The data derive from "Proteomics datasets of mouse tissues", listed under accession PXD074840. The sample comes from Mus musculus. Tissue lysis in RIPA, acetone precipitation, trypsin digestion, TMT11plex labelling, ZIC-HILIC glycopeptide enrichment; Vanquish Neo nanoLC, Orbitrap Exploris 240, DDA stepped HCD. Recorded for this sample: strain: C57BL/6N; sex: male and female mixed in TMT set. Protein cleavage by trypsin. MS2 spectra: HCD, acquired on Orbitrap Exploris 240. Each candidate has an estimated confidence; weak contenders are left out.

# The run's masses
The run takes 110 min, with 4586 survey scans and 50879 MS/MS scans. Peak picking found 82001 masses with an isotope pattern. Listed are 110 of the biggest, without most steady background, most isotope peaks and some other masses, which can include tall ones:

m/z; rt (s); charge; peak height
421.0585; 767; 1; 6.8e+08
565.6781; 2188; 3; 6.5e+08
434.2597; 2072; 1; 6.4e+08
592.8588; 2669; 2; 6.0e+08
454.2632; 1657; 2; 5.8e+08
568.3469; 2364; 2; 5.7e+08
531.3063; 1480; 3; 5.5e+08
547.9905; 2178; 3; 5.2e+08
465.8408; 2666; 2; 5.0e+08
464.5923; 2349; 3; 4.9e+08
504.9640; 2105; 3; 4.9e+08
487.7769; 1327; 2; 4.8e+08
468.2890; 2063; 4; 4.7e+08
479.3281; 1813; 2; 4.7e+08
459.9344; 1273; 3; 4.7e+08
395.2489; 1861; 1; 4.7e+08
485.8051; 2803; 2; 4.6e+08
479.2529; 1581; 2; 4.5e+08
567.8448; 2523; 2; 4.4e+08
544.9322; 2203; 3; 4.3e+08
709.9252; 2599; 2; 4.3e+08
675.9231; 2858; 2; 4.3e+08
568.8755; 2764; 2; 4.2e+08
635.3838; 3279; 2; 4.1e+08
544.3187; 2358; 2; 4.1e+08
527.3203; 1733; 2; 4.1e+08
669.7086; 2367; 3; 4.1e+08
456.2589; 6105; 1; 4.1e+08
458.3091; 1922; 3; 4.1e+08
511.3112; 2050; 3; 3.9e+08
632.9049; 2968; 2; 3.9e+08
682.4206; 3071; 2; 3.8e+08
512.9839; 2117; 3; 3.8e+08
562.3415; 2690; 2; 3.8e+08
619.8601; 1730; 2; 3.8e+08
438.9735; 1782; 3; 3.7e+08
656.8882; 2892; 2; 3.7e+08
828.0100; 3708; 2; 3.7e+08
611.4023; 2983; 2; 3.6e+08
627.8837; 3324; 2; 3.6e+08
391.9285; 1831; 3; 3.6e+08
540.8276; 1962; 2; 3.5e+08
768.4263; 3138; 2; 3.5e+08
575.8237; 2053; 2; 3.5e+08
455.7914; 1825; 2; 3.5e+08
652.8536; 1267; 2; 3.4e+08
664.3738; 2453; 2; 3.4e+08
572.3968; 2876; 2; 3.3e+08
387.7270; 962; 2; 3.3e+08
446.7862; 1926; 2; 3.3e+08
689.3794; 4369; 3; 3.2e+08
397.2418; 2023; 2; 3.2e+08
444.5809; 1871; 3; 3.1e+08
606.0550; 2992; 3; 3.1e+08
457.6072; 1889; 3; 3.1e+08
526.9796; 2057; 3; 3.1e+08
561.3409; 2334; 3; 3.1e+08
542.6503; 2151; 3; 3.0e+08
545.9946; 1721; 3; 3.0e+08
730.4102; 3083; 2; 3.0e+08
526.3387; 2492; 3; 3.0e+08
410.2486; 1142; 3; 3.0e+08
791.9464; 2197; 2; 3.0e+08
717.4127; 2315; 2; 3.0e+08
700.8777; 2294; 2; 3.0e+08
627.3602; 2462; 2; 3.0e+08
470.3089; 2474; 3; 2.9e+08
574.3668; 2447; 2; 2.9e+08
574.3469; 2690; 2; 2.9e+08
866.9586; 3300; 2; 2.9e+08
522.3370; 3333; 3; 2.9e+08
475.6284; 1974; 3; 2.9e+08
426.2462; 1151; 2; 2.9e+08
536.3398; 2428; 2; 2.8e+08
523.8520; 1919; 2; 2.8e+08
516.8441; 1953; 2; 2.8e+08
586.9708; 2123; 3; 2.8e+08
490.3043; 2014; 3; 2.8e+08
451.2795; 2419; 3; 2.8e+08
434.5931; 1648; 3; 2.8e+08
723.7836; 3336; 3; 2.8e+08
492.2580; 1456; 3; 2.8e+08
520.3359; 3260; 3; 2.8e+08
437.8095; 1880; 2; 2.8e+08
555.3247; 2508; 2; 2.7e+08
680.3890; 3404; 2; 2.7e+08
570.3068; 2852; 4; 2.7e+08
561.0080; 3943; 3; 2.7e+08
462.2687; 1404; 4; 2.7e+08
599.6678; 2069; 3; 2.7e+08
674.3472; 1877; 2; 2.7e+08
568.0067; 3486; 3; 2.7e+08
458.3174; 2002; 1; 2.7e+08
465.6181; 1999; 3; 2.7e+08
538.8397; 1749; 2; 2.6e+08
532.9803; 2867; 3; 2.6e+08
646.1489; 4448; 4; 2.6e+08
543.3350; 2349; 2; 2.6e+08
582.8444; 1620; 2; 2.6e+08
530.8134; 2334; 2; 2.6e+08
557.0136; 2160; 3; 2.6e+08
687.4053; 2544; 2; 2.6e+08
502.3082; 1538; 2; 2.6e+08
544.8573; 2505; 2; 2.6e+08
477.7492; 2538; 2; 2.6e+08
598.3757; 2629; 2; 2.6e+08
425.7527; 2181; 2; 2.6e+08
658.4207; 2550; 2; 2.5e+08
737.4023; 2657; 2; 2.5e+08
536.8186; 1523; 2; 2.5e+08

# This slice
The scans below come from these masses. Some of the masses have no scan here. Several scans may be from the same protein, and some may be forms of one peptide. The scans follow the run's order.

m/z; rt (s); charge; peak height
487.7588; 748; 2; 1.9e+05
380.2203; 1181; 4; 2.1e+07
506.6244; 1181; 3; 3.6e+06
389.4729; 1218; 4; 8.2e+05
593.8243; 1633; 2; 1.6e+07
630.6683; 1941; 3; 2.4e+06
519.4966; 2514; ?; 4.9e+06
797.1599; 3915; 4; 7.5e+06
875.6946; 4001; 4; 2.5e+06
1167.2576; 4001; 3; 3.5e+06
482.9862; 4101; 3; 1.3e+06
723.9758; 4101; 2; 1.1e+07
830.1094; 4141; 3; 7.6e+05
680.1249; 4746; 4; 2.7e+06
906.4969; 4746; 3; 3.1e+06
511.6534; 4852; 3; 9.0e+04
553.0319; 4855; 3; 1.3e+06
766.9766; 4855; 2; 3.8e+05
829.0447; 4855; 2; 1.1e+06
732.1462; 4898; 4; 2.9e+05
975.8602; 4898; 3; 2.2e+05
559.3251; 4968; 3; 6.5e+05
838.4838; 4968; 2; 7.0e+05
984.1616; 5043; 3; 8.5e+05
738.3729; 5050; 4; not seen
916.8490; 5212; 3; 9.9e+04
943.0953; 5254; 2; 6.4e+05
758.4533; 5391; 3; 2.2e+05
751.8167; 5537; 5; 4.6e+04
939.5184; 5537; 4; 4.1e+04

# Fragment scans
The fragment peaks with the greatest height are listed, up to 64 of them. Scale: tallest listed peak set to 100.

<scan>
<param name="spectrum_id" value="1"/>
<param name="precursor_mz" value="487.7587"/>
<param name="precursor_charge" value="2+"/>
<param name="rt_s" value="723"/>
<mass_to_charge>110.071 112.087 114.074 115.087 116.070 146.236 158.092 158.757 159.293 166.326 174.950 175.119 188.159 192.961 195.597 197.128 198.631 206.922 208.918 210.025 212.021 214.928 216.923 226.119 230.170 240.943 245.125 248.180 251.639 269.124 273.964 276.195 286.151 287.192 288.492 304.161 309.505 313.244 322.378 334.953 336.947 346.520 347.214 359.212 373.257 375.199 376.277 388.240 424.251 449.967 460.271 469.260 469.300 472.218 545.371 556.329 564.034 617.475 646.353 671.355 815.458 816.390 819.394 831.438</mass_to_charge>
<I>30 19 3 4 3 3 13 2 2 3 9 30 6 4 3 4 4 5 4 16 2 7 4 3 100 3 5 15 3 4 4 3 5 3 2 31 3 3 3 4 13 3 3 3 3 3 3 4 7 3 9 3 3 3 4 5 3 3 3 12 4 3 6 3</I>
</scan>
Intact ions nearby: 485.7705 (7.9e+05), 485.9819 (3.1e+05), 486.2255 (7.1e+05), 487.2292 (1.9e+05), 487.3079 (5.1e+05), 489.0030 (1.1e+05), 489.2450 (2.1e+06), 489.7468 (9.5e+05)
Top candidate: (tmt)-GTPADER, fairly confident, 95%
Source protein: Kinesin family member 13B (Kif13b, A0A286YCV9)
Fragment assignments: Imm-R-NH3 112.087, y(1)-NH3 158.092, y(1) 175.119, whole tag 230.170, y(2)-H2O 286.151, b(1) 287.192, y(2) 304.161, b(2) 388.240, y(4)-H2O 472.218, b(4) 556.329, b(5) 671.355

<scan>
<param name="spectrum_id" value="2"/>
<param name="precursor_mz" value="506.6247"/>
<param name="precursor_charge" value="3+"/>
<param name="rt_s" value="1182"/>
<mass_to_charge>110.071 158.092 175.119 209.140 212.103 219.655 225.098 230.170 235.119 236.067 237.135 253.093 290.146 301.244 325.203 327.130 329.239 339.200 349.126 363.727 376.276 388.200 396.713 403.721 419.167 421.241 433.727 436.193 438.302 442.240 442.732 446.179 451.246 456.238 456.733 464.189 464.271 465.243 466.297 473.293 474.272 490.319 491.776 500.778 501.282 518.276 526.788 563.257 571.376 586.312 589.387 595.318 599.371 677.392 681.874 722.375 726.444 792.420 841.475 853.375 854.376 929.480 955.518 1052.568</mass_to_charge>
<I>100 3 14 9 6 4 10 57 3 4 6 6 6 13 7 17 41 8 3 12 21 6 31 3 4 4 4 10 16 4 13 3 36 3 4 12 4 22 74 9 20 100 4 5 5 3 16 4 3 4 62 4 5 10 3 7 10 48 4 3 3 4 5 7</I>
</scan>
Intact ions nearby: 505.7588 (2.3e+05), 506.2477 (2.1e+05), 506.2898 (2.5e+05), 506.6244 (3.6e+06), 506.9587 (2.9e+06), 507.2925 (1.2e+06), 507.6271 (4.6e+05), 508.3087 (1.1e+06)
Top candidate: (tmt)-VHPNDHVNK(tmt), confident, 99%
Source protein: Fumarate hydratase, mitochondrial (Fh, P97807)
Fragment assignments: Imm-H 110.071, internal HV-CO 209.140, internal PN 212.103, internal DH-CO 225.098, whole tag 230.170, internal HP 235.119, internal HV 237.135, internal DH 253.093, a(1) 301.244, internal PND 327.130, b(1) 329.239, b(4)++ 339.200, y(4)++ 363.727, y(1) 376.276, b(5)-NH3++ 388.200, b(5)++ 396.713, y(5)++ 421.241, a(2) 438.302, b(6)-H2O++ 456.238, b(6)-NH3++ 456.733, internal HPND 464.189, b(6)++ 465.243, b(2) 466.297, y(2)-NH3 473.293, y(2) 490.319, y(7)-NH3++ 518.276, y(7)++ 526.788, internal PNDHV 563.257, y(3)-H2O 571.376, y(8)-H2O++ 586.312, y(3) 589.387, y(8)++ 595.318, b(4) 677.392, y(4) 726.444, b(5) 792.420, y(5) 841.475, b(6) 929.480, y(6) 955.518, y(7) 1052.568

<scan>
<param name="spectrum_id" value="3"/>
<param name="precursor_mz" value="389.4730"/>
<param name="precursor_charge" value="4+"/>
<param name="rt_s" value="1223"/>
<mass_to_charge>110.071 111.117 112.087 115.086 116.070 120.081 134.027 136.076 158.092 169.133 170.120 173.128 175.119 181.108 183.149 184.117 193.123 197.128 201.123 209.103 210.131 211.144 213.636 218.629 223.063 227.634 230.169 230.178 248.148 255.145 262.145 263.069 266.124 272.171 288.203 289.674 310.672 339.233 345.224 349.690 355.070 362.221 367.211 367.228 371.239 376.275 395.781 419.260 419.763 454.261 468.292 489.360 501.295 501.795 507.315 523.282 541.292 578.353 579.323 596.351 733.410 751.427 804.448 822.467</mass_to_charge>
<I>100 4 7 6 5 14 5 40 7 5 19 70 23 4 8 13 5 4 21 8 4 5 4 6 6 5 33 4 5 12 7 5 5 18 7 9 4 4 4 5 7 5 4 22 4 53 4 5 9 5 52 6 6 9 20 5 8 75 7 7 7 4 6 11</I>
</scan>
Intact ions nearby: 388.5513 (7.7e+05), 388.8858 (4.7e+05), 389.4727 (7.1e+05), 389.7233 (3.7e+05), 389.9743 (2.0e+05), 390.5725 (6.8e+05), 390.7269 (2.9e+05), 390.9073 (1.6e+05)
Top candidate: (tmt)-HSSPLAHQPVPR, confident, 99%
Source protein: Kinesin family member 13B (Kif13b, A0A286YCV9)
Fragment assignments: Imm-H 110.071, Imm-R-NH3 112.087, y(1)-NH3 158.092, y(1) 175.119, b(1)++ 184.117, b(2)-H2O++ 218.629, b(2)++ 227.634, whole tag 230.169, y(2)-NH3 255.145, b(3)-H2O++ 262.145, y(2) 272.171, b(4)-H2O++ 310.672, a(1) 339.233, y(6)++ 367.211, b(1) 367.228, y(3) 371.239, b(2) 454.261, y(4) 468.292, b(3)-H2O 523.282, b(3) 541.292, y(5)-NH3 579.323, y(5) 596.351, y(6) 733.410, b(5) 751.427, y(7) 804.448, b(6) 822.467

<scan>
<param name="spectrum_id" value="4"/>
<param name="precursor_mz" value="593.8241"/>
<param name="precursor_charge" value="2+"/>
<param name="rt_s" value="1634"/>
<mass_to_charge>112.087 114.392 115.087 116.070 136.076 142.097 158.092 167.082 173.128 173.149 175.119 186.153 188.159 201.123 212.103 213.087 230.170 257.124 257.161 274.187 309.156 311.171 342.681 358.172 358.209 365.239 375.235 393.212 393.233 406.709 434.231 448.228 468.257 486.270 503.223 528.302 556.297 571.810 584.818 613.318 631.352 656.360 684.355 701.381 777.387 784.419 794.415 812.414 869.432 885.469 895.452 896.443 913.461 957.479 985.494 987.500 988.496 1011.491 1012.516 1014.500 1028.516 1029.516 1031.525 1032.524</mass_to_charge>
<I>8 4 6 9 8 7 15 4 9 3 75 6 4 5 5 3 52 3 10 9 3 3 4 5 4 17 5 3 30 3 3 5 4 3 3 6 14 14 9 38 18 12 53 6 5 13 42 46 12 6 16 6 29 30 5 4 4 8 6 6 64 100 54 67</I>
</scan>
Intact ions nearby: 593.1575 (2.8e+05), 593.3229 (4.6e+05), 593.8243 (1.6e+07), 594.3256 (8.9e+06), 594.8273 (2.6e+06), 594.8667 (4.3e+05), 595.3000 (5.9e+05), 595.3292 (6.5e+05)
Top candidate: (tmt)-YYGAQTVR, confident, 99%
Source protein: Fumarate hydratase, mitochondrial (Fh, P97807)
Fragment assignments: Imm-R-NH3 112.087, Imm-Y 136.076, y(1)-NH3 158.092, internal TV-CO 173.128, y(1) 175.119, internal TV 201.123, whole tag 230.170, internal GAQ 257.124, y(2)-NH3 257.161, y(2) 274.187, internal GAQT 358.172, y(3)-NH3 358.209, a(1) 365.239, y(3) 375.235, b(1) 393.233, y(4)-NH3 486.270, a(2) 528.302, b(2) 556.297, parent-H2O++ 584.818, b(3) 613.318, y(6) 631.352, a(4) 656.360, b(4) 684.355, y(7)-NH3 777.387, a(5) 784.419, y(7) 794.415, b(5) 812.414, a(6) 885.469, b(6)-H2O 895.452, b(6) 913.461

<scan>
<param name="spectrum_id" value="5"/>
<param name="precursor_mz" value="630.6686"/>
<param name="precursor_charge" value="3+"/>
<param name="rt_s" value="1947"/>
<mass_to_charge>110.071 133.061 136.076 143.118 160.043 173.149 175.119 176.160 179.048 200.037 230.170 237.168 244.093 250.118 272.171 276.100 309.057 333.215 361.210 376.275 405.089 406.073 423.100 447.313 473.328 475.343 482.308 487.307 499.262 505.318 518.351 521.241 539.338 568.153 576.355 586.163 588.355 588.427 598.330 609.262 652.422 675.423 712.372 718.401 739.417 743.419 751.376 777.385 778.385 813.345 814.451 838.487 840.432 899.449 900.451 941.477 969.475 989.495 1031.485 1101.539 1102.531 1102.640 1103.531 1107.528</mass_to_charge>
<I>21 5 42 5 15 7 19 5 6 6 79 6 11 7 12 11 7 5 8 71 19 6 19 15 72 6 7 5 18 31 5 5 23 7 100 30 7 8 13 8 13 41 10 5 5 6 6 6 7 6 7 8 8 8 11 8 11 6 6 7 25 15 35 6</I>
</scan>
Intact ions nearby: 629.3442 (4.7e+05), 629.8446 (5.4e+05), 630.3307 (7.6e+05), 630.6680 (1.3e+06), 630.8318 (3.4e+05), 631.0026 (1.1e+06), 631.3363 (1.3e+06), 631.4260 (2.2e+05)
Top candidate: RAAAEVNQEYGLDPK(tmt), confident, 99%
Source protein: Fumarate hydratase, mitochondrial (Fh, P97807)
Fragment assignments: Imm-Y 136.076, whole tag 230.170, y(2)++ 237.168, y(1) 376.275, y(2) 473.328, b(5) 499.262, y(3) 588.355, b(6) 598.330, b(7) 712.372, b(8) 840.432, a(9) 941.477, b(9) 969.475

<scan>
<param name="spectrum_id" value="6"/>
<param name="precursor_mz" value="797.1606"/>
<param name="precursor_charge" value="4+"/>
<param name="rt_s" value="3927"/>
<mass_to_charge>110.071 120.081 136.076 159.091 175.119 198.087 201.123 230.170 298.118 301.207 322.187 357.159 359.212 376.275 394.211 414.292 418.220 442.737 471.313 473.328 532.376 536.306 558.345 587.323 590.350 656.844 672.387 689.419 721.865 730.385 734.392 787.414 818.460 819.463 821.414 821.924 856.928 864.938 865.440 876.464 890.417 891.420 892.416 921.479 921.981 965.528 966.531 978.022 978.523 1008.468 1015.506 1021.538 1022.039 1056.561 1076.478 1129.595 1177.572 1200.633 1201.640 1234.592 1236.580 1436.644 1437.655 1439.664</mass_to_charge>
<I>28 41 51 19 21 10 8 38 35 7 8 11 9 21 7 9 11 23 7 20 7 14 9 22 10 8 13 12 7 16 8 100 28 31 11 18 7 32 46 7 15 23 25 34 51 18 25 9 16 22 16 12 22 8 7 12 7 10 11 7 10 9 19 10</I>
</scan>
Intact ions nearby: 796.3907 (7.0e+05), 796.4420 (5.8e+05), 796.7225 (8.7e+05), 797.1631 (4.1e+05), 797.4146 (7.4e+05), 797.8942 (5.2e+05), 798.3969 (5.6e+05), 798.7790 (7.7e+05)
Top candidate: (tmt)-ALGSNDPMQSILSSLEQQHEEEK(tmt)R with an M+1 precursor, leaning, 65% or (tmt)-ALGSNDPMQ(deam)SILSSLEQQHEEEK(tmt)R, doubtful, 35%
The extra dalton could be deamidation or an isotope peak.
Source protein: Kinesin family member 13B (Kif13b, A0A286YCV9)
Fragment assignments for the leading candidate: Imm-H 110.071, y(1) 175.119, whole tag 230.170, b(1) 301.207, internal PMQ 357.159, b(2) 414.292, b(3) 471.313, y(2) 532.376, b(4) 558.345, y(8)++ 656.844, b(5) 672.387, y(23)++++ 721.865, b(6) 787.414, y(11)++ 821.414, y(12)++ 864.938, y(12)++ isotope 865.440, y(13)++ 921.479, y(13)++ isotope 921.981, y(14)++ 978.022, y(14)++ isotope 978.523, b(8) 1015.506, y(15)++ 1021.538, y(15)++ isotope 1022.039, y(6) 1056.561

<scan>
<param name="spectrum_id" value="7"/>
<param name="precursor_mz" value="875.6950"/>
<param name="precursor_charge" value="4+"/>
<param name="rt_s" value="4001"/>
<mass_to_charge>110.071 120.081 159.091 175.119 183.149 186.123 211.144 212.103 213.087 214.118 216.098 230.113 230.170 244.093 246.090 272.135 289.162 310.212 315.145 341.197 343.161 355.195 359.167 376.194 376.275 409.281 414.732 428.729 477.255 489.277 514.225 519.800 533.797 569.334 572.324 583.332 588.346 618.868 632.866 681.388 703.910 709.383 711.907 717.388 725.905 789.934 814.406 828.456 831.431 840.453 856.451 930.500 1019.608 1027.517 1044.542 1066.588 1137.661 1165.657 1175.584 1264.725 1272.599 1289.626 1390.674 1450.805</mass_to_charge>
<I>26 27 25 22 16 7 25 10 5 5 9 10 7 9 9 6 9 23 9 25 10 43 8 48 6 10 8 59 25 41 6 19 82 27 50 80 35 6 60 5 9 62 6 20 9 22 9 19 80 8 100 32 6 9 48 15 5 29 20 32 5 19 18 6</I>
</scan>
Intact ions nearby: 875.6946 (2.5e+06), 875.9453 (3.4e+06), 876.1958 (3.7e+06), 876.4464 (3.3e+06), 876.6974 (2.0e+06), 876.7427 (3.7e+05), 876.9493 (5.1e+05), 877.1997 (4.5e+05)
Top candidate: (tmt)-LNDHFPLVVWQTGSGTQTNMNVNEVISNR, confident, 99%
Source protein: Fumarate hydratase, mitochondrial (Fh, P97807)
Fragment assignments: Imm-H 110.071, Imm-F 120.081, Imm-W 159.091, y(1) 175.119, internal PL-CO 183.149, internal NV-CO 186.123, internal PL 211.144, internal QT-H2O 212.103, internal NV 214.118, internal TN 216.098, internal QT 230.113, whole tag 230.170, internal NE 244.093, internal NM 246.090, y(2)-NH3 272.135, y(2) 289.162, internal PLV 310.212, internal WQ 315.145, internal VNE 343.161, b(4)++ 355.195, y(3)-NH3 359.167, y(3) 376.194, internal PLVV 409.281, b(5)++ 428.729, b(6)++ 477.255, y(4) 489.277, b(7)++ 533.797, b(3) 572.324, b(8)++ 583.332, y(5) 588.346, b(9)++ 632.866, a(4) 681.388, b(4) 709.383, y(6) 717.388, b(10)++ 725.905, b(11)++ 789.934, y(7)-NH3 814.406, a(5) 828.456, y(7) 831.431, b(12)++ 840.453, b(5) 856.451, y(8) 930.500, y(9)-NH3 1027.517, y(9) 1044.542, b(7) 1066.588, a(8) 1137.661, b(8) 1165.657, y(10) 1175.584, b(9) 1264.725, y(11)-NH3 1272.599, y(11) 1289.626, y(12) 1390.674, b(10) 1450.805

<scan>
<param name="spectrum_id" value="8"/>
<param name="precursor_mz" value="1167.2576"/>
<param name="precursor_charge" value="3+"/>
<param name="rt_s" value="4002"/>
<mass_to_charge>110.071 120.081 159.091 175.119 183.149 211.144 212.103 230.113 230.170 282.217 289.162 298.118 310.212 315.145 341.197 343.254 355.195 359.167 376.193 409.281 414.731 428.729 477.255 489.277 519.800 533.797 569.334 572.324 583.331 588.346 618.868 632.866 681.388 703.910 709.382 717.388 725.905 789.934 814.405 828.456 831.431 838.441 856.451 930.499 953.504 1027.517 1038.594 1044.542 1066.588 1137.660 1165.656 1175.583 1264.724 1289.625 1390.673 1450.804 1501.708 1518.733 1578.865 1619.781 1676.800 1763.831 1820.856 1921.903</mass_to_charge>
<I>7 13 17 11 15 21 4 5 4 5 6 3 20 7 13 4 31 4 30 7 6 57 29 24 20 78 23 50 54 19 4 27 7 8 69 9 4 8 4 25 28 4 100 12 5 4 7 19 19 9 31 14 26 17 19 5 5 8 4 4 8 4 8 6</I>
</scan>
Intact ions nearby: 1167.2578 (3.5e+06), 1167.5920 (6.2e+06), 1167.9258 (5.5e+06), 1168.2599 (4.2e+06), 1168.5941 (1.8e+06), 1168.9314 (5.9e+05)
Same neutral mass as scan 7, at another charge and at about the same time. Recurring here: scan 7's y(5), y(6), y(7), y(8), y(9), y(10), y(11) and y(12).
Top candidate: (tmt)-LNDHFPLVVWQTGSGTQTNMNVNEVISNR, confident, 99%
Source protein: Fumarate hydratase, mitochondrial (Fh, P97807)
Fragment assignments: Imm-H 110.071, Imm-F 120.081, Imm-W 159.091, y(1) 175.119, internal PL-CO 183.149, internal PL 211.144, internal QT-H2O 212.103, internal QT 230.113, whole tag 230.170, y(2) 289.162, internal PLV 310.212, internal WQ 315.145, b(1) 343.254, b(4)++ 355.195, y(3)-NH3 359.167, y(3) 376.193, internal PLVV 409.281, b(5)++ 428.729, b(6)++ 477.255, y(4) 489.277, b(7)++ 533.797, b(3) 572.324, b(8)++ 583.331, y(5) 588.346, b(9)++ 632.866, a(4) 681.388, b(4) 709.382, y(6) 717.388, b(10)++ 725.905, b(11)++ 789.934, y(7)-NH3 814.405, a(5) 828.456, y(7) 831.431, b(5)-H2O 838.441, b(5) 856.451, y(8) 930.499, b(6) 953.504, y(9)-NH3 1027.517, a(7) 1038.594, y(9) 1044.542, b(7) 1066.588, a(8) 1137.660, b(8) 1165.656, y(10) 1175.583, b(9) 1264.724, y(11) 1289.625, y(12) 1390.673, b(10) 1450.804, y(13)-NH3 1501.708, y(13) 1518.733, b(11) 1578.865, y(14) 1619.781, y(15) 1676.800, y(16) 1763.831, y(17) 1820.856, y(18) 1921.903

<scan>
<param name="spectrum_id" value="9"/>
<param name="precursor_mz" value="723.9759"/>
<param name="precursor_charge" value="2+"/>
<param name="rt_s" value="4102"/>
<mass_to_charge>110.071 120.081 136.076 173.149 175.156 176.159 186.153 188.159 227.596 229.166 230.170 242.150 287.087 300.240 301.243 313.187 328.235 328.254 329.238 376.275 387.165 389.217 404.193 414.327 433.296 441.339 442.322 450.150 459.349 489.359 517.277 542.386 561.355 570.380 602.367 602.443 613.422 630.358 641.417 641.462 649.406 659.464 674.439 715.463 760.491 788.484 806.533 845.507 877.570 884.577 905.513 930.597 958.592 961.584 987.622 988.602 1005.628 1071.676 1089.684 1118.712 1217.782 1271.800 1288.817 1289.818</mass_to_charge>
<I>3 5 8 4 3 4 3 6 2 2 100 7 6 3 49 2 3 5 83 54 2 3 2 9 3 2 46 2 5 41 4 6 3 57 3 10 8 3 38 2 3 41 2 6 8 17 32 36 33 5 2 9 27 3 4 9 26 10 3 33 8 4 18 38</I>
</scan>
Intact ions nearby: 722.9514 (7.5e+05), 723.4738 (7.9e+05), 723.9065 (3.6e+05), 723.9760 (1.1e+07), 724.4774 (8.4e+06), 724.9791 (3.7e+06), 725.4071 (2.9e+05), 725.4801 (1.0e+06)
Top candidate: (tmt)-VIQAFGILK(tmt), confident, 99%
Source protein: Fumarate hydratase, mitochondrial (Fh, P97807)
Fragment assignments: Imm-F 120.081, whole tag 230.170, internal IQ 242.150, a(1) 301.243, internal IQA 313.187, b(1) 329.238, y(1) 376.275, internal AFGI 389.217, internal QAFG 404.193, a(2) 414.327, b(2) 442.322, y(2) 489.359, a(3) 542.386, b(3) 570.380, y(3) 602.443, a(4) 613.422, b(4) 641.417, y(4) 659.464, parent-NH3++ 715.463, a(5) 760.491, b(5) 788.484, y(5) 806.533, b(6) 845.507, y(6) 877.570, a(7) 930.597, b(7) 958.592, y(7)-NH3 988.602, y(7) 1005.628, b(8) 1071.676, y(8) 1118.712

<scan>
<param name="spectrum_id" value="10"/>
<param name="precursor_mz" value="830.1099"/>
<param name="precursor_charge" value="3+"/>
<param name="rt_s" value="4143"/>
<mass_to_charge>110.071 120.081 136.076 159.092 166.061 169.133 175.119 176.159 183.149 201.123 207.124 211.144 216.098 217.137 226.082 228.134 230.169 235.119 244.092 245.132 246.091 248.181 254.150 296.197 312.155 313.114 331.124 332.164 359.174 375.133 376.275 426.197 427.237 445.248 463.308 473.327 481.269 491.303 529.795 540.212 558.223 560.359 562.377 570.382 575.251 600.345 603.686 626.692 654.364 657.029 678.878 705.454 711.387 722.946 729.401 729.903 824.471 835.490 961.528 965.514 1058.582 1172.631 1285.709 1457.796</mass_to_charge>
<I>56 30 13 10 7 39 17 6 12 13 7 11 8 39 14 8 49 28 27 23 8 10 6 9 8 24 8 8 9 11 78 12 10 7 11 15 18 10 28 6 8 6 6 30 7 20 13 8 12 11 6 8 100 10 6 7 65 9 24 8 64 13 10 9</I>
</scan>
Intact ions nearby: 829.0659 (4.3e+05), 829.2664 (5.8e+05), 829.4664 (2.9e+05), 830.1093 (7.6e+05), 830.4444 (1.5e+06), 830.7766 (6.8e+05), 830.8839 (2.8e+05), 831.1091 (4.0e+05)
Top candidate: LMNESLMLVTALNPHIGYDK(tmt), confident, 99%
Source protein: Fumarate hydratase, mitochondrial (Fh, P97807)
Fragment assignments: Imm-H 110.071, Imm-Y 136.076, internal SL 201.123, internal PH-CO 207.124, internal NE-CO 216.098, a(2) 217.137, internal NE-H2O 226.082, internal LN 228.134, whole tag 230.169, internal PH 235.119, internal NE 244.092, b(2) 245.132, internal MN 246.091, internal NES-H2O 313.114, internal NES 331.124, internal SLM 332.164, b(3) 359.174, internal MNE 375.133, y(1) 376.275, internal SLML 445.248, y(6)++ 481.269, y(2) 491.303, y(7)++ 529.795, b(5)-NH3 558.223, b(5) 575.251, y(3) 654.364, y(10)++ 678.878, y(4) 711.387, y(11)++ 729.401, y(11)++ isotope 729.903, y(5) 824.471, y(6) 961.528, y(7) 1058.582, y(8) 1172.631, y(9) 1285.709, y(11) 1457.796

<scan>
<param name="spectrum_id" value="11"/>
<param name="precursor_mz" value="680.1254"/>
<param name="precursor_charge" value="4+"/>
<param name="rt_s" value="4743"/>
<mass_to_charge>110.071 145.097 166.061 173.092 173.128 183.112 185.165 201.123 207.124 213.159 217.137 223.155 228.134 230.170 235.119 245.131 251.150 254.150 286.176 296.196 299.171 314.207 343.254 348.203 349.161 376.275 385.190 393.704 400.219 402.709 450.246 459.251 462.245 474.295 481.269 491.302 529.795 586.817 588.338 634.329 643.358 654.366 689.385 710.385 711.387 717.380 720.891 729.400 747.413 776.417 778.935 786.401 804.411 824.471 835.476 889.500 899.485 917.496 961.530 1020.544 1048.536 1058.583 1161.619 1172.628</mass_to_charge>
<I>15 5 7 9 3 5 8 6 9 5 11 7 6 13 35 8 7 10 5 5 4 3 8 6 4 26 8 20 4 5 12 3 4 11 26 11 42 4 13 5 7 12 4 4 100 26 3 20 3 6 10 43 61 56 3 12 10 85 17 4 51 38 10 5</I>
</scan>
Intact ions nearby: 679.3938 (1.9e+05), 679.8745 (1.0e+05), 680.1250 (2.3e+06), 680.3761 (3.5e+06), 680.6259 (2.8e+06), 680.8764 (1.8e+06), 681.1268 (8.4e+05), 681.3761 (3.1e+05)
Relative to scan 10, the neutral mass is about 229.16 Da heavier. Shared peaks include that scan's y(4), y(5), y(6), y(6)++, y(7), y(7)++, y(8) and y(11)++. Shifted by that mass: scan 10's b(2) to 474.295, b(3) to 588.338, b(5) to 804.411.
Top candidate: (tmt)-LMNESLMLVTALNPHIGYDK(tmt), confident, 99%
Source protein: Fumarate hydratase, mitochondrial (Fh, P97807)
Fragment assignments: Imm-H 110.071, internal TA-CO 145.097, internal TA 173.092, internal SL-CO 173.128, internal SL-H2O 183.112, internal LV-CO 185.165, internal SL 201.123, internal PH-CO 207.124, internal LV 213.159, internal LM-CO 217.137, internal HI-CO 223.155, internal LN 228.134, whole tag 230.170, internal PH 235.119, internal LM 245.131, internal HI 251.150, internal TAL 286.176, internal LVT-H2O 296.196, internal ALN 299.171, internal LVT 314.207, b(1) 343.254, internal PHI 348.203, internal NPH 349.161, y(1) 376.275, internal TALN 400.219, internal LNPH 462.245, b(2) 474.295, y(6)++ 481.269, y(2) 491.302, y(7)++ 529.795, y(8)++ 586.817, b(3) 588.338, y(9)++ 643.358, y(3) 654.366, a(4) 689.385, y(4) 711.387, b(4) 717.380, y(11)-NH3++ 720.891, y(11)++ 729.400, a(5) 776.417, y(12)++ 778.935, b(5)-H2O 786.401, b(5) 804.411, y(5) 824.471, y(13)++ 835.476, a(6) 889.500, b(6)-H2O 899.485, b(6) 917.496, y(6) 961.530, a(7) 1020.544, b(7) 1048.536, y(7) 1058.583, b(8) 1161.619, y(8) 1172.628

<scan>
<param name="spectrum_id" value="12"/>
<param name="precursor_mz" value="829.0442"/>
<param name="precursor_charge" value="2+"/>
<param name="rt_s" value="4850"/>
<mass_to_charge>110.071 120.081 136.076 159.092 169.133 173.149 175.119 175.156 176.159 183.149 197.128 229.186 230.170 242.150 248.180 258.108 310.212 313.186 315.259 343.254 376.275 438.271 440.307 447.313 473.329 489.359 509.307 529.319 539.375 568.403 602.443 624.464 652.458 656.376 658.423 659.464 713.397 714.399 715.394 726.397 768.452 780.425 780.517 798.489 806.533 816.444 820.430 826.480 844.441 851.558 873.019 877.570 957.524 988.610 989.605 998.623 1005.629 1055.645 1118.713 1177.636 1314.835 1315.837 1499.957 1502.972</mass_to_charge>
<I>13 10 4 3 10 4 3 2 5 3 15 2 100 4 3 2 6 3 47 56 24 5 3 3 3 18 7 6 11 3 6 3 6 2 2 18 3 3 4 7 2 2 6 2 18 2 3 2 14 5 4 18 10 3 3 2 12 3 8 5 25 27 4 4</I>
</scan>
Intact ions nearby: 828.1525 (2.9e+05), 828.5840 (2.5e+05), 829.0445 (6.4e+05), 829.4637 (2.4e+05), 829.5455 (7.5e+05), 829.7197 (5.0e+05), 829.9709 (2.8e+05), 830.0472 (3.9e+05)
Against scan 9, this peptide measures about 210.14 Da heavier. Recurring here: scan 9's y(1), y(2), y(3), y(4), y(5), y(6), y(7) and y(8). Moved by the same mass: that scan's b(1) to 539.375 (b(3) here), b(2) to 652.458 (b(4) here), b(3) to 780.517 (b(5) here), b(4) to 851.558 (b(6) here), b(5) to 998.623 (b(7) here).
Top candidate: (tmt)-IPVIQAFGILK(tmt), confident, 99%
Source protein: Fumarate hydratase, mitochondrial (Fh, P97807)
Fragment assignments: Imm-F 120.081, internal PV-CO 169.133, internal PV 197.128, whole tag 230.170, internal IQ 242.150, internal PVI 310.212, internal IQA 313.186, a(1) 315.259, b(1) 343.254, y(1) 376.275, internal PVIQ 438.271, b(2) 440.307, y(2) 489.359, internal PVIQA 509.307, b(3) 539.375, y(3) 602.443, a(4) 624.464, b(4) 652.458, internal PVIQAF 656.376, y(4) 659.464, b(5) 780.517, y(5) 806.533, b(6) 851.558, y(6) 877.570, y(7)-NH3 988.610, y(7)-NH3 isotope 989.605, b(7) 998.623, y(7) 1005.629, b(8) 1055.645, y(8) 1118.713, y(10) 1314.835, y(10) isotope 1315.837

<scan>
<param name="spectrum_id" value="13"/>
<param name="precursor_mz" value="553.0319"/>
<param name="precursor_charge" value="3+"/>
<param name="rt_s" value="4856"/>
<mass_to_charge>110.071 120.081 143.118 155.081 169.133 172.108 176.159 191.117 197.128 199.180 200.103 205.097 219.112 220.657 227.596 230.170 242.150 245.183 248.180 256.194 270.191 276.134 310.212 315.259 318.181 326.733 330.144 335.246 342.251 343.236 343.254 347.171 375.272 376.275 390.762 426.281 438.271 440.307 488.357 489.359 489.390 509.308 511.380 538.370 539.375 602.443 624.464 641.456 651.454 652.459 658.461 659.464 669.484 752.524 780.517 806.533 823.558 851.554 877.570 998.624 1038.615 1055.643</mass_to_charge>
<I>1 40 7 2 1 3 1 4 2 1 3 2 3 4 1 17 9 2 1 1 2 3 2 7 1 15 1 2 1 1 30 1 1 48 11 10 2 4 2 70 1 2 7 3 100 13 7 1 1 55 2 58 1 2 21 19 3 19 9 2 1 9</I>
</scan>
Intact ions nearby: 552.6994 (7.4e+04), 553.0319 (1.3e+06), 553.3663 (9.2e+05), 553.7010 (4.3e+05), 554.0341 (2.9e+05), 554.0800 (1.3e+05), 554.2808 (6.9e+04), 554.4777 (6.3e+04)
Same neutral mass as scan 12, in a different charge state and at about the same time. Recurring here: that scan's b(7), b(8), y(1), y(2), y(3), y(4), y(5) and y(6).
Top candidate: (tmt)-IPVIQAFGILK(tmt), confident, 99%
Source protein: Fumarate hydratase, mitochondrial (Fh, P97807)
Fragment assignments: Imm-F 120.081, internal PV-CO 169.133, internal QA-CO 172.108, internal AF-CO 191.117, internal PV 197.128, internal QA 200.103, internal FG 205.097, internal AF 219.112, whole tag 230.170, internal IQ 242.150, y(2)++ 245.183, internal AFG 276.134, internal PVI 310.212, a(1) 315.259, internal FGI 318.181, b(1) 343.254, internal QAF 347.171, y(1) 376.275, internal PVIQ 438.271, b(2) 440.307, y(2) 489.359, internal PVIQA 509.308, a(3) 511.380, b(3) 539.375, y(3) 602.443, a(4) 624.464, y(4)-H2O 641.456, b(4) 652.459, y(4) 659.464, a(5) 752.524, b(5) 780.517, y(5) 806.533, a(6) 823.558, b(6) 851.554, y(6) 877.570, b(7) 998.624, b(8)-NH3 1038.615, b(8) 1055.643

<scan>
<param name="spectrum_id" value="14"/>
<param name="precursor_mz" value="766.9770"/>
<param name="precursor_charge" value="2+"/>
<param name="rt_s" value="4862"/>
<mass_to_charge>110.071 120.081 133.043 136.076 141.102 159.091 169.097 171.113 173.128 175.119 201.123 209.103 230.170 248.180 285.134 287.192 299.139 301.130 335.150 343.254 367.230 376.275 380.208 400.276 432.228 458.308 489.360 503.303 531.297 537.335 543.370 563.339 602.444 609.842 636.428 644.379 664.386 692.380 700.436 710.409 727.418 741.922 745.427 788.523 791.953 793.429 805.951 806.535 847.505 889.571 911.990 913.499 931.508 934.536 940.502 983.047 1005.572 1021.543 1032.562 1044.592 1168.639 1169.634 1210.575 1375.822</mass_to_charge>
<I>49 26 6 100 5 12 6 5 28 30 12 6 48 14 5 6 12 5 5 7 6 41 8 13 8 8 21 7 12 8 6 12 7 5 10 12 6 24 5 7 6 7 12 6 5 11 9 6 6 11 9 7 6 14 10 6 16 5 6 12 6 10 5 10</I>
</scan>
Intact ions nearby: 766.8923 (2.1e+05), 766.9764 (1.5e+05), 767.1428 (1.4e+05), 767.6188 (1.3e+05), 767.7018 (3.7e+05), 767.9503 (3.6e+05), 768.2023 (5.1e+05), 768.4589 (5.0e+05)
Top candidate: (tmt)-DSVLTWLLK(tmt), confident, 99%
Source protein: Kinesin family member 13B (Kif13b, A0A286YCV9) (or a close relative)
Fragment assignments: Imm-W 159.091, whole tag 230.170, y(1) 376.275, b(2) 432.228, y(2) 489.360, a(3) 503.303, b(3) 531.297, y(3) 602.444, b(4) 644.379, b(5)-H2O 727.418, b(5) 745.427, y(4) 788.523, y(5) 889.571, b(6)-H2O 913.499, b(6) 931.508, b(7) 1044.592

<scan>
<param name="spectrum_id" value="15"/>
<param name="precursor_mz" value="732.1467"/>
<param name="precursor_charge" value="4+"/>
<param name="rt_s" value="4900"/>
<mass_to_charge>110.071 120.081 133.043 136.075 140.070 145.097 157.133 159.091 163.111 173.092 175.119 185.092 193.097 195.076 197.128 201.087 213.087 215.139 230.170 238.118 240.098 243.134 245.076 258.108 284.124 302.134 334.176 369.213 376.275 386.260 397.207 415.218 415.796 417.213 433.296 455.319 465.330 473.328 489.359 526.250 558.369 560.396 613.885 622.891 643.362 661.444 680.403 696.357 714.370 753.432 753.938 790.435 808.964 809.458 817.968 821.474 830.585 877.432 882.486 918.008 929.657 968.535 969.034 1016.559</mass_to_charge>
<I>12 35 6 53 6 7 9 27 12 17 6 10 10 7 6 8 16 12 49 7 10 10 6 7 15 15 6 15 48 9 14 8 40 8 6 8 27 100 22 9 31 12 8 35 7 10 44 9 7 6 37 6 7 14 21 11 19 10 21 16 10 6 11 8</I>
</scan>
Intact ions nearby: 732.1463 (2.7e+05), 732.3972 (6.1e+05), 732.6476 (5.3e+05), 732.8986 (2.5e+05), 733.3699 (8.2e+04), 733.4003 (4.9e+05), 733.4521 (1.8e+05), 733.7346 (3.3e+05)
Top candidate: ETAIELGYLTAEQFDEWVK(tmt)PK(tmt), confident, 99%
Source protein: Fumarate hydratase, mitochondrial (Fh, P97807)
Fragment assignments: Imm-F 120.081, Imm-Y 136.075, internal TA-CO 145.097, Imm-W 159.091, internal TA 173.092, internal LT-H2O 197.128, internal AE 201.087, b(2)-H2O 213.087, internal LT 215.139, whole tag 230.170, internal EQ-H2O 240.098, internal IE 243.134, internal DE 245.076, internal EQ 258.108, b(3)-H2O 284.124, b(3) 302.134, internal LGY 334.176, y(1) 376.275, b(4)-H2O 397.207, b(4) 415.218, y(3)++ 415.796, y(2)-H2O 455.319, y(4)++ 465.330, y(2) 473.328, b(5)-H2O 526.250, y(5)++ 558.369, y(6)-H2O++ 613.885, y(6)++ 622.891, y(7)++ 680.403, b(7)-H2O 696.357, b(7) 714.370, y(8)++ 753.938, y(9)-H2O++ 808.964, y(9)-NH3++ 809.458, y(9)++ 817.968, y(3) 830.585, b(8) 877.432, y(10)++ 882.486, y(11)++ 918.008, y(4) 929.657, y(12)++ 968.535, y(12)++ isotope 969.034, y(13)-NH3++ 1016.559

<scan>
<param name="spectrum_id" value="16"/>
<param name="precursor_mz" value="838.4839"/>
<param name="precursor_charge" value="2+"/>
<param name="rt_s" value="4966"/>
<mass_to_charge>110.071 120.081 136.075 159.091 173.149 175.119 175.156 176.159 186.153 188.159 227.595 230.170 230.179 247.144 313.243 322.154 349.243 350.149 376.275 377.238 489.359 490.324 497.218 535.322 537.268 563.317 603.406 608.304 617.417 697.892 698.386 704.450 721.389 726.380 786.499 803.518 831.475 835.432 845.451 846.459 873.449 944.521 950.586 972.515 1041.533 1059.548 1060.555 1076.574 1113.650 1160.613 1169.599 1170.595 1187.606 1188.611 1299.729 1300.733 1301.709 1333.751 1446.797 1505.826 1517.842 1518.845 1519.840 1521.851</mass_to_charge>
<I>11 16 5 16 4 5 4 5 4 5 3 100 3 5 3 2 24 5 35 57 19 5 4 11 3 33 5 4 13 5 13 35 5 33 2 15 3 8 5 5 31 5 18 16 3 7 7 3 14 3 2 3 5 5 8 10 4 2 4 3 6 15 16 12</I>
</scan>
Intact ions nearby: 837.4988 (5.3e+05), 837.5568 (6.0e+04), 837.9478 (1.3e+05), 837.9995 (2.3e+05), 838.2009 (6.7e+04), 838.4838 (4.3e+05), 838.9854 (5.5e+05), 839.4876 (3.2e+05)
Top candidate: (tmt)-FWYFVSQLK(tmt), confident, 99%
Source protein: Large ribosomal subunit protein eL20 (Rpl18a, P62717)
Fragment assignments: Imm-F 120.081, Imm-Y 136.075, Imm-W 159.091, whole tag 230.170, internal FV 247.144, internal WY-CO 322.154, a(1) 349.243, internal WY 350.149, y(1) 376.275, b(1) 377.238, y(2) 489.359, internal WYF 497.218, a(2) 535.322, b(2) 563.317, y(3) 617.417, a(3) 698.386, y(4) 704.450, b(3) 726.380, y(5)-NH3 786.499, y(5) 803.518, a(4) 845.451, a(4) isotope 846.459, b(4) 873.449, a(5) 944.521, y(6) 950.586, b(5) 972.515, b(6)-H2O 1041.533, b(6) 1059.548, b(6) isotope 1060.555, y(7) 1113.650, b(7)-H2O 1169.599, b(7)-H2O isotope 1170.595, b(7) 1187.606, b(7) isotope 1188.611, y(8) 1299.729, y(8) isotope 1300.733

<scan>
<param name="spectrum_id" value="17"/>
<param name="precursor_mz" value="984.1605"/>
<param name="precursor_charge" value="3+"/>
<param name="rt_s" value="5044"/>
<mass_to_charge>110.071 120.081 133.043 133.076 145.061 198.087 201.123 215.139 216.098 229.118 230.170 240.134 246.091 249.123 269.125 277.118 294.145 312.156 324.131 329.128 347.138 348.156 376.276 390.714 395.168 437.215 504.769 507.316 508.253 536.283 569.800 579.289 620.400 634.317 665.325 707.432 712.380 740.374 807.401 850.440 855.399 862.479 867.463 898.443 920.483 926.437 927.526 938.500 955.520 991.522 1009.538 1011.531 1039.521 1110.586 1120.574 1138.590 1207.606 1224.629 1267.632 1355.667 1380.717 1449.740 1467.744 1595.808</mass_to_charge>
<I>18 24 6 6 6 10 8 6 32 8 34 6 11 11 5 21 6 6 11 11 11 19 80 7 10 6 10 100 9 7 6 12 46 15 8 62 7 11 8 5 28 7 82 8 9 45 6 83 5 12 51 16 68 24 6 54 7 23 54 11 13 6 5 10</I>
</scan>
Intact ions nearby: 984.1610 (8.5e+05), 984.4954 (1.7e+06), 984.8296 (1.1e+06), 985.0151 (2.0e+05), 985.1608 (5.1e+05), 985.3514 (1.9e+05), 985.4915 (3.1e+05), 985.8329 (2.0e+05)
Top candidate: FEALAAHDALVELSGAMNTAAC(cam)SLMK(tmt), confident, 99%
Source protein: Fumarate hydratase, mitochondrial (Fh, P97807)
Fragment assignments: Imm-H 110.071, Imm-F 120.081, Imm-C(cam) 133.043, internal SG 145.061, internal NT-H2O 198.087, internal LS 201.123, internal NT 216.098, internal VE 229.118, whole tag 230.170, internal MN 246.091, a(2) 249.123, b(2) 277.118, internal AHD 324.131, internal MNT-H2O 329.128, internal MNT 347.138, b(3) 348.156, y(1) 376.276, internal AAHD 395.168, internal HDAL 437.215, y(2) 507.316, b(11)++ 569.800, y(3) 620.400, b(12)++ 634.317, y(4) 707.432, a(7) 712.380, b(7) 740.374, y(5)-NH3 850.440, b(8) 855.399, y(5) 867.463, a(9) 898.443, y(6)-H2O 920.483, b(9) 926.437, y(6) 938.500, y(7)-H2O 991.522, y(7) 1009.538, a(10) 1011.531, b(10) 1039.521, y(8) 1110.586, b(11)-H2O 1120.574, b(11) 1138.590, y(9)-NH3 1207.606, y(9) 1224.629, b(12) 1267.632, y(10) 1355.667, b(13) 1380.717, b(14)-H2O 1449.740, b(14) 1467.744, b(16) 1595.808

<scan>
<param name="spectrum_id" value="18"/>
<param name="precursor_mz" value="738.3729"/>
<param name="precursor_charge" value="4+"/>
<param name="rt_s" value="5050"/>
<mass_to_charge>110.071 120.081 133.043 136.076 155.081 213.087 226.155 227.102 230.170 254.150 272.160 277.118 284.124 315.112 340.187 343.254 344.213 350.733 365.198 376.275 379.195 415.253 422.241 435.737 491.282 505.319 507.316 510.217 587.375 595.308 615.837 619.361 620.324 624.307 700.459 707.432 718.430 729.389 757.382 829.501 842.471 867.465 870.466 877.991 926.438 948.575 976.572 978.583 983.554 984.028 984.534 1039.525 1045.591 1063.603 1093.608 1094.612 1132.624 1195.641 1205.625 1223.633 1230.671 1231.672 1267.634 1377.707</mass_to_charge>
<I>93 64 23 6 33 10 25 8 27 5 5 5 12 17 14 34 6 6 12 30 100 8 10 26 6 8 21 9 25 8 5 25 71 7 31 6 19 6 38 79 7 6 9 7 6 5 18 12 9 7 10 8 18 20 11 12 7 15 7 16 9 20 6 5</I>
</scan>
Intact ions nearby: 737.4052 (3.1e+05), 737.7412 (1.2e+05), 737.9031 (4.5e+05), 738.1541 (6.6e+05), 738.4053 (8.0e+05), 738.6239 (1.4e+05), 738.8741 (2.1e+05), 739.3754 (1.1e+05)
The same neutral mass as scan 17, in a different charge state and at about the same time. Shared peaks include that scan's b(2), b(9), b(10), b(12), y(1), y(2), y(4) and y(5).
Top candidate: FEALAAHDALVELSGAMNTAAC(cam)SLMK(tmt), fairly confident, 90%
Source protein: Fumarate hydratase, mitochondrial (Fh, P97807)
Fragment assignments: Imm-H 110.071, Imm-F 120.081, Imm-C(cam) 133.043, whole tag 230.170, b(2) 277.118, y(1) 376.275, y(2) 507.316, y(4) 707.432, y(5) 867.465, b(9) 926.438, b(10) 1039.525, b(12) 1267.634

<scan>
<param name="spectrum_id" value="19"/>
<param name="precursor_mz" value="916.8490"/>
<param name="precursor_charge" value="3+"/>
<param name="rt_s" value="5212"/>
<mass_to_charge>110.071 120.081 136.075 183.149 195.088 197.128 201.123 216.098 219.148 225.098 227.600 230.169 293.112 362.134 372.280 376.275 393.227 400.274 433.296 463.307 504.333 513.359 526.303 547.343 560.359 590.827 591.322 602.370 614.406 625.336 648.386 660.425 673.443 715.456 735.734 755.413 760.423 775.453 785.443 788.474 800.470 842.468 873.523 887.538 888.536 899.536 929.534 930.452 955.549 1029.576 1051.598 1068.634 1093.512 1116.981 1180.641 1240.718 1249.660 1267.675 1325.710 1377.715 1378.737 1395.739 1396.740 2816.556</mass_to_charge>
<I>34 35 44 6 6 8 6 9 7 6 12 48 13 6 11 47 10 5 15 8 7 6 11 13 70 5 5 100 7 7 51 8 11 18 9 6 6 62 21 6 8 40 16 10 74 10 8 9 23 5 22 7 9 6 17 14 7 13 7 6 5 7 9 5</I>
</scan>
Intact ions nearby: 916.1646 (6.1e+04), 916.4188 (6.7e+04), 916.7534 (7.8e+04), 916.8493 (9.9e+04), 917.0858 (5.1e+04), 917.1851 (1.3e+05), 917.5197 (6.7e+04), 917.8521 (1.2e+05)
Top candidate: (tmt)-GLFLDIYESQITAILGHSGAGK(tmt), confident, 99%
Source protein: ATP-binding cassette sub-family A member 6 (Abca6, Q8K441)
Fragment assignments: Imm-H 110.071, Imm-F 120.081, Imm-Y 136.075, internal GH 195.088, internal SQ 216.098, internal HS 225.098, whole tag 230.169, internal YE 293.112, a(2) 372.280, y(1) 376.275, y(6)++ 393.227, b(2) 400.274, y(2) 433.296, y(3) 504.333, y(9)-NH3++ 526.303, b(3) 547.343, y(5) 648.386, b(4) 660.425, b(5) 775.453, y(6) 785.443, y(7) 842.468, b(6) 888.536, y(8) 955.549, b(7) 1051.598, y(9) 1068.634, b(8) 1180.641, y(11) 1240.718, b(9)-H2O 1249.660, b(9) 1267.675, b(10)-H2O 1377.715, b(10) 1395.739, b(10) isotope 1396.740
Likely interfering peptide: (tmt)-GLLTGEQTPPAQGLGSLFQAFVER, 3+, precursor 915.83. Ions: b(3) 513.359, b(4) 614.406, b(6) 800.470, b(8) 1029.576

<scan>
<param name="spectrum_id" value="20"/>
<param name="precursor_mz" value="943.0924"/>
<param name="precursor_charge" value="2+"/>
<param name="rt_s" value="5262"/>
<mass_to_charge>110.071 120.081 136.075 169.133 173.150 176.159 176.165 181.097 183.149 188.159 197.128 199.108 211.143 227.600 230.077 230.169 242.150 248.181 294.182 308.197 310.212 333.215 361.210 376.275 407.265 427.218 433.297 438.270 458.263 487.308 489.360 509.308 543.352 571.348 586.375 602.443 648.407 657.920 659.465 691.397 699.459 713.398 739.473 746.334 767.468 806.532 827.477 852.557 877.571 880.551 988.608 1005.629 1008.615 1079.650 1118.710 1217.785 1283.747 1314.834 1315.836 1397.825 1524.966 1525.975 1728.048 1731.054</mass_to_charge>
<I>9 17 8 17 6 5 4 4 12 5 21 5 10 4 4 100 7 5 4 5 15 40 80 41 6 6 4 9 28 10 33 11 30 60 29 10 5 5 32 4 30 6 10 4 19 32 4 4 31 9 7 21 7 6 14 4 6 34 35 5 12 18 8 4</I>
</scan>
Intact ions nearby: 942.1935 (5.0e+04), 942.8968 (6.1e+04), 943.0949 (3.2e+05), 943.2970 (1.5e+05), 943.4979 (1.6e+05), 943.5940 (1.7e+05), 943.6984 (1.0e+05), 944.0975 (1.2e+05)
Compared with scan 13, the neutral mass is about 228.10 Da heavier. Shared peaks include scan 13's y(1), y(2), y(3), y(4), y(5) and y(6). Moved by the same mass: scan 13's b(1) to 571.348 (b(3) here), b(3) to 767.468 (b(5) here), b(4) to 880.551 (b(6) here), b(5) to 1008.615 (b(7) here), b(6) to 1079.650 (b(8) here).
Top candidate: (tmt)-MPIPVIQAFGILK(tmt), confident, 99%
Source protein: Fumarate hydratase, mitochondrial (Fh, P97807)
Fragment assignments: Imm-F 120.081, internal PV-CO 169.133, internal PI-CO 183.149, internal PV 197.128, internal PI 211.143, whole tag 230.169, internal IQ 242.150, internal PIP 308.197, internal IPV 310.212, a(1) 333.215, b(1) 361.210, y(1) 376.275, internal PIPV 407.265, internal PVIQ 438.270, b(2) 458.263, y(2) 489.360, internal PVIQA 509.308, a(3) 543.352, b(3) 571.348, y(3) 602.443, internal PIPVIQ 648.407, y(10)++ 657.920, y(4) 659.465, a(5) 739.473, b(5) 767.468, y(5) 806.532, a(6) 852.557, y(6) 877.571, b(6) 880.551, y(7)-NH3 988.608, y(7) 1005.629, b(7) 1008.615, b(8) 1079.650, y(8) 1118.710, y(9) 1217.785, b(10) 1283.747, y(10) 1314.834, y(10) isotope 1315.836, y(12) 1524.966, y(12) isotope 1525.975

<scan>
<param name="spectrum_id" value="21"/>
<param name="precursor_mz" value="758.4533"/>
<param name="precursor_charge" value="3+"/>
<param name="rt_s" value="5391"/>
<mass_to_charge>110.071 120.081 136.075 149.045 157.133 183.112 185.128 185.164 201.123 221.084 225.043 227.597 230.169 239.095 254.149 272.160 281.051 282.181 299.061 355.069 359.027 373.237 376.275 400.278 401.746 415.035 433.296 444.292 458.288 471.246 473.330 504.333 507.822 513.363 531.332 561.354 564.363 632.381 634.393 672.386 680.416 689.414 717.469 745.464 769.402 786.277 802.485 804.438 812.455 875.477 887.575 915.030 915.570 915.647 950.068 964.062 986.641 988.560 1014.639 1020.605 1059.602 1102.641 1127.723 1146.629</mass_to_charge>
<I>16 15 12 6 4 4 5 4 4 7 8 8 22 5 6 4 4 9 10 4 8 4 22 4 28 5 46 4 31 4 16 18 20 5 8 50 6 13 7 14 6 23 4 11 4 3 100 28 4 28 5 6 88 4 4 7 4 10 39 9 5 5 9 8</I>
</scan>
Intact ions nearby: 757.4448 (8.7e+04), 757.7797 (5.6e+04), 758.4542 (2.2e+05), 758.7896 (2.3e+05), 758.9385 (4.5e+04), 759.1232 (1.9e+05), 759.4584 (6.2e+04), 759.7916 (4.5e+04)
Top candidate: (tmt)-SLTTLGLVISALADQGAGK(tmt), confident, 99%
Source protein: Kinesin family member 13B (Kif13b, A0A286YCV9)
Fragment assignments: internal AL-CO 157.133, internal IS-H2O 183.112, internal AL 185.128, internal IS 201.123, whole tag 230.169, internal TLG-H2O 254.149, internal TLG 272.160, y(1) 376.275, y(2) 433.296, y(3) 504.333, b(3) 531.332, y(4) 561.354, b(4) 632.381, y(5)-NH3 672.386, y(5) 689.414, a(5) 717.469, b(5) 745.464, b(6) 802.485, y(6) 804.438, y(7) 875.477, a(7) 887.575, b(7) 915.570, a(8) 986.641, y(8) 988.560, b(8) 1014.639, y(9) 1059.602, b(9) 1127.723, y(10) 1146.629

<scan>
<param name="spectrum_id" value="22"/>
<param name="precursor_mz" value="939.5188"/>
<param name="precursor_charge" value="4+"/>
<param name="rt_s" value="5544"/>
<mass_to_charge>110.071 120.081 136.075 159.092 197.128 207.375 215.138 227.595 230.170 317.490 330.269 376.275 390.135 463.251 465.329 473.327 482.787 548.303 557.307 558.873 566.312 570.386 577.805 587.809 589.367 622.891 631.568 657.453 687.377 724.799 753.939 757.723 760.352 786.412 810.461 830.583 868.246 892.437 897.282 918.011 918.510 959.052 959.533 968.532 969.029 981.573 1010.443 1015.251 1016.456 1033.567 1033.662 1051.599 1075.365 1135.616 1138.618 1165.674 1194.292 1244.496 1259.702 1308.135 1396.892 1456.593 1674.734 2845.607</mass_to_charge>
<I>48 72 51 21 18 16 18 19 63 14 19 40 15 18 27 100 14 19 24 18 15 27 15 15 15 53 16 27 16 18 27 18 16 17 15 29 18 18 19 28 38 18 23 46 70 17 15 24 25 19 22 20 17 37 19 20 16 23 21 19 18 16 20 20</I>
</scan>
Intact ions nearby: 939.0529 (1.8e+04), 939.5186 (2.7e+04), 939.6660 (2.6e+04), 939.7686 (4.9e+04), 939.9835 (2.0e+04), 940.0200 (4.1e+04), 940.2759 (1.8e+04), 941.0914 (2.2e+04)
Against scan 15, the neutral mass is about 829.49 Da heavier. Shared peaks include that scan's y(1), y(2), y(3), y(4)++, y(6)++, y(8)++, y(11)++ and y(12)++.
Top candidate: NGSTLK(tmt)ETAIELGYLTAEQFDEWVK(tmt)PK(tmt), fairly confident, 90%
Source protein: Fumarate hydratase, mitochondrial (Fh, P97807)
Fragment assignments: Imm-F 120.081, Imm-Y 136.075, Imm-W 159.092, whole tag 230.170, y(1) 376.275, y(4)++ 465.329, y(2) 473.327, b(9)-H2O++ 557.307, b(9)++ 566.312, y(6)++ 622.891, b(11)++ 687.377, y(8)++ 753.939, y(3) 830.583, y(11)++ 918.011, y(11)++ isotope 918.510, b(7) 959.533, y(12)++ 968.532, y(12)++ isotope 969.029

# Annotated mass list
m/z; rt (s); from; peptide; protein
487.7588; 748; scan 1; (tmt)-GTPADER; Kif13b
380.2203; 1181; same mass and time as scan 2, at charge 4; (tmt)-VHPNDHVNK(tmt); Fh
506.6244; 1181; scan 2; (tmt)-VHPNDHVNK(tmt); Fh
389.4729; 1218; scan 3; (tmt)-HSSPLAHQPVPR; Kif13b
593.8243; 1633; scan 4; (tmt)-YYGAQTVR; Fh
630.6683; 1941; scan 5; RAAAEVNQEYGLDPK(tmt); Fh
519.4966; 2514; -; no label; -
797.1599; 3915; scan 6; (tmt)-ALGSNDPMQSILSSLEQQHEEEK(tmt)R with an M+1 precursor (uncertain); Kif13b
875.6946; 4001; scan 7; (tmt)-LNDHFPLVVWQTGSGTQTNMNVNEVISNR; Fh
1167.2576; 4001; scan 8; (tmt)-LNDHFPLVVWQTGSGTQTNMNVNEVISNR; Fh
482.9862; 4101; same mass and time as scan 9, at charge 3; (tmt)-VIQAFGILK(tmt); Fh
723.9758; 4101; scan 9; (tmt)-VIQAFGILK(tmt); Fh
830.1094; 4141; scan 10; LMNESLMLVTALNPHIGYDK(tmt); Fh
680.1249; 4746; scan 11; (tmt)-LMNESLMLVTALNPHIGYDK(tmt); Fh
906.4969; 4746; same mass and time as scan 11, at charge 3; (tmt)-LMNESLMLVTALNPHIGYDK(tmt); Fh
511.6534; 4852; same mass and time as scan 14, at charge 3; (tmt)-DSVLTWLLK(tmt); Kif13b (or a close relative)
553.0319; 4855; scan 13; (tmt)-IPVIQAFGILK(tmt); Fh
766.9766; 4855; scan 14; (tmt)-DSVLTWLLK(tmt); Kif13b (or a close relative)
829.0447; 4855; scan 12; (tmt)-IPVIQAFGILK(tmt); Fh
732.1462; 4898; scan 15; ETAIELGYLTAEQFDEWVK(tmt)PK(tmt); Fh
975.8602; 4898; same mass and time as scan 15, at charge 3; ETAIELGYLTAEQFDEWVK(tmt)PK(tmt); Fh
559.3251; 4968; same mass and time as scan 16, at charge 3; (tmt)-FWYFVSQLK(tmt); Rpl18a
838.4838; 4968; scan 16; (tmt)-FWYFVSQLK(tmt); Rpl18a
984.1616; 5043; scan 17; FEALAAHDALVELSGAMNTAAC(cam)SLMK(tmt); Fh
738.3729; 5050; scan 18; FEALAAHDALVELSGAMNTAAC(cam)SLMK(tmt); Fh
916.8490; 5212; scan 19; (tmt)-GLFLDIYESQITAILGHSGAGK(tmt); Abca6
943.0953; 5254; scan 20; (tmt)-MPIPVIQAFGILK(tmt); Fh
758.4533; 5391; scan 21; (tmt)-SLTTLGLVISALADQGAGK(tmt); Kif13b
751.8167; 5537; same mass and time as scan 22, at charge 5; NGSTLK(tmt)ETAIELGYLTAEQFDEWVK(tmt)PK(tmt); Fh
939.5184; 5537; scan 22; NGSTLK(tmt)ETAIELGYLTAEQFDEWVK(tmt)PK(tmt); Fh

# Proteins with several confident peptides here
- Scans 1, 3, 6, 14 and 21: 5 peptides of Kinesin family member 13B (Kif13b, A0A286YCV9). These scans cover residues 279-297, 307-315, 600-623, 1239-1245 and 1479-1490 of its 1847 residues. 1 of the peptides could also come from a close relative.
- Scans 2, 4, 5, 7, 8, 9, 10, 11, 12, 13, 15, 17, 18, 20 and 22: 11 peptides of Fumarate hydratase, mitochondrial (Fh, P97807). These scans cover residues 64-71, 85-112, 129-157, 172-180, 309-334, 445-464 and 475-501 of its 507 residues.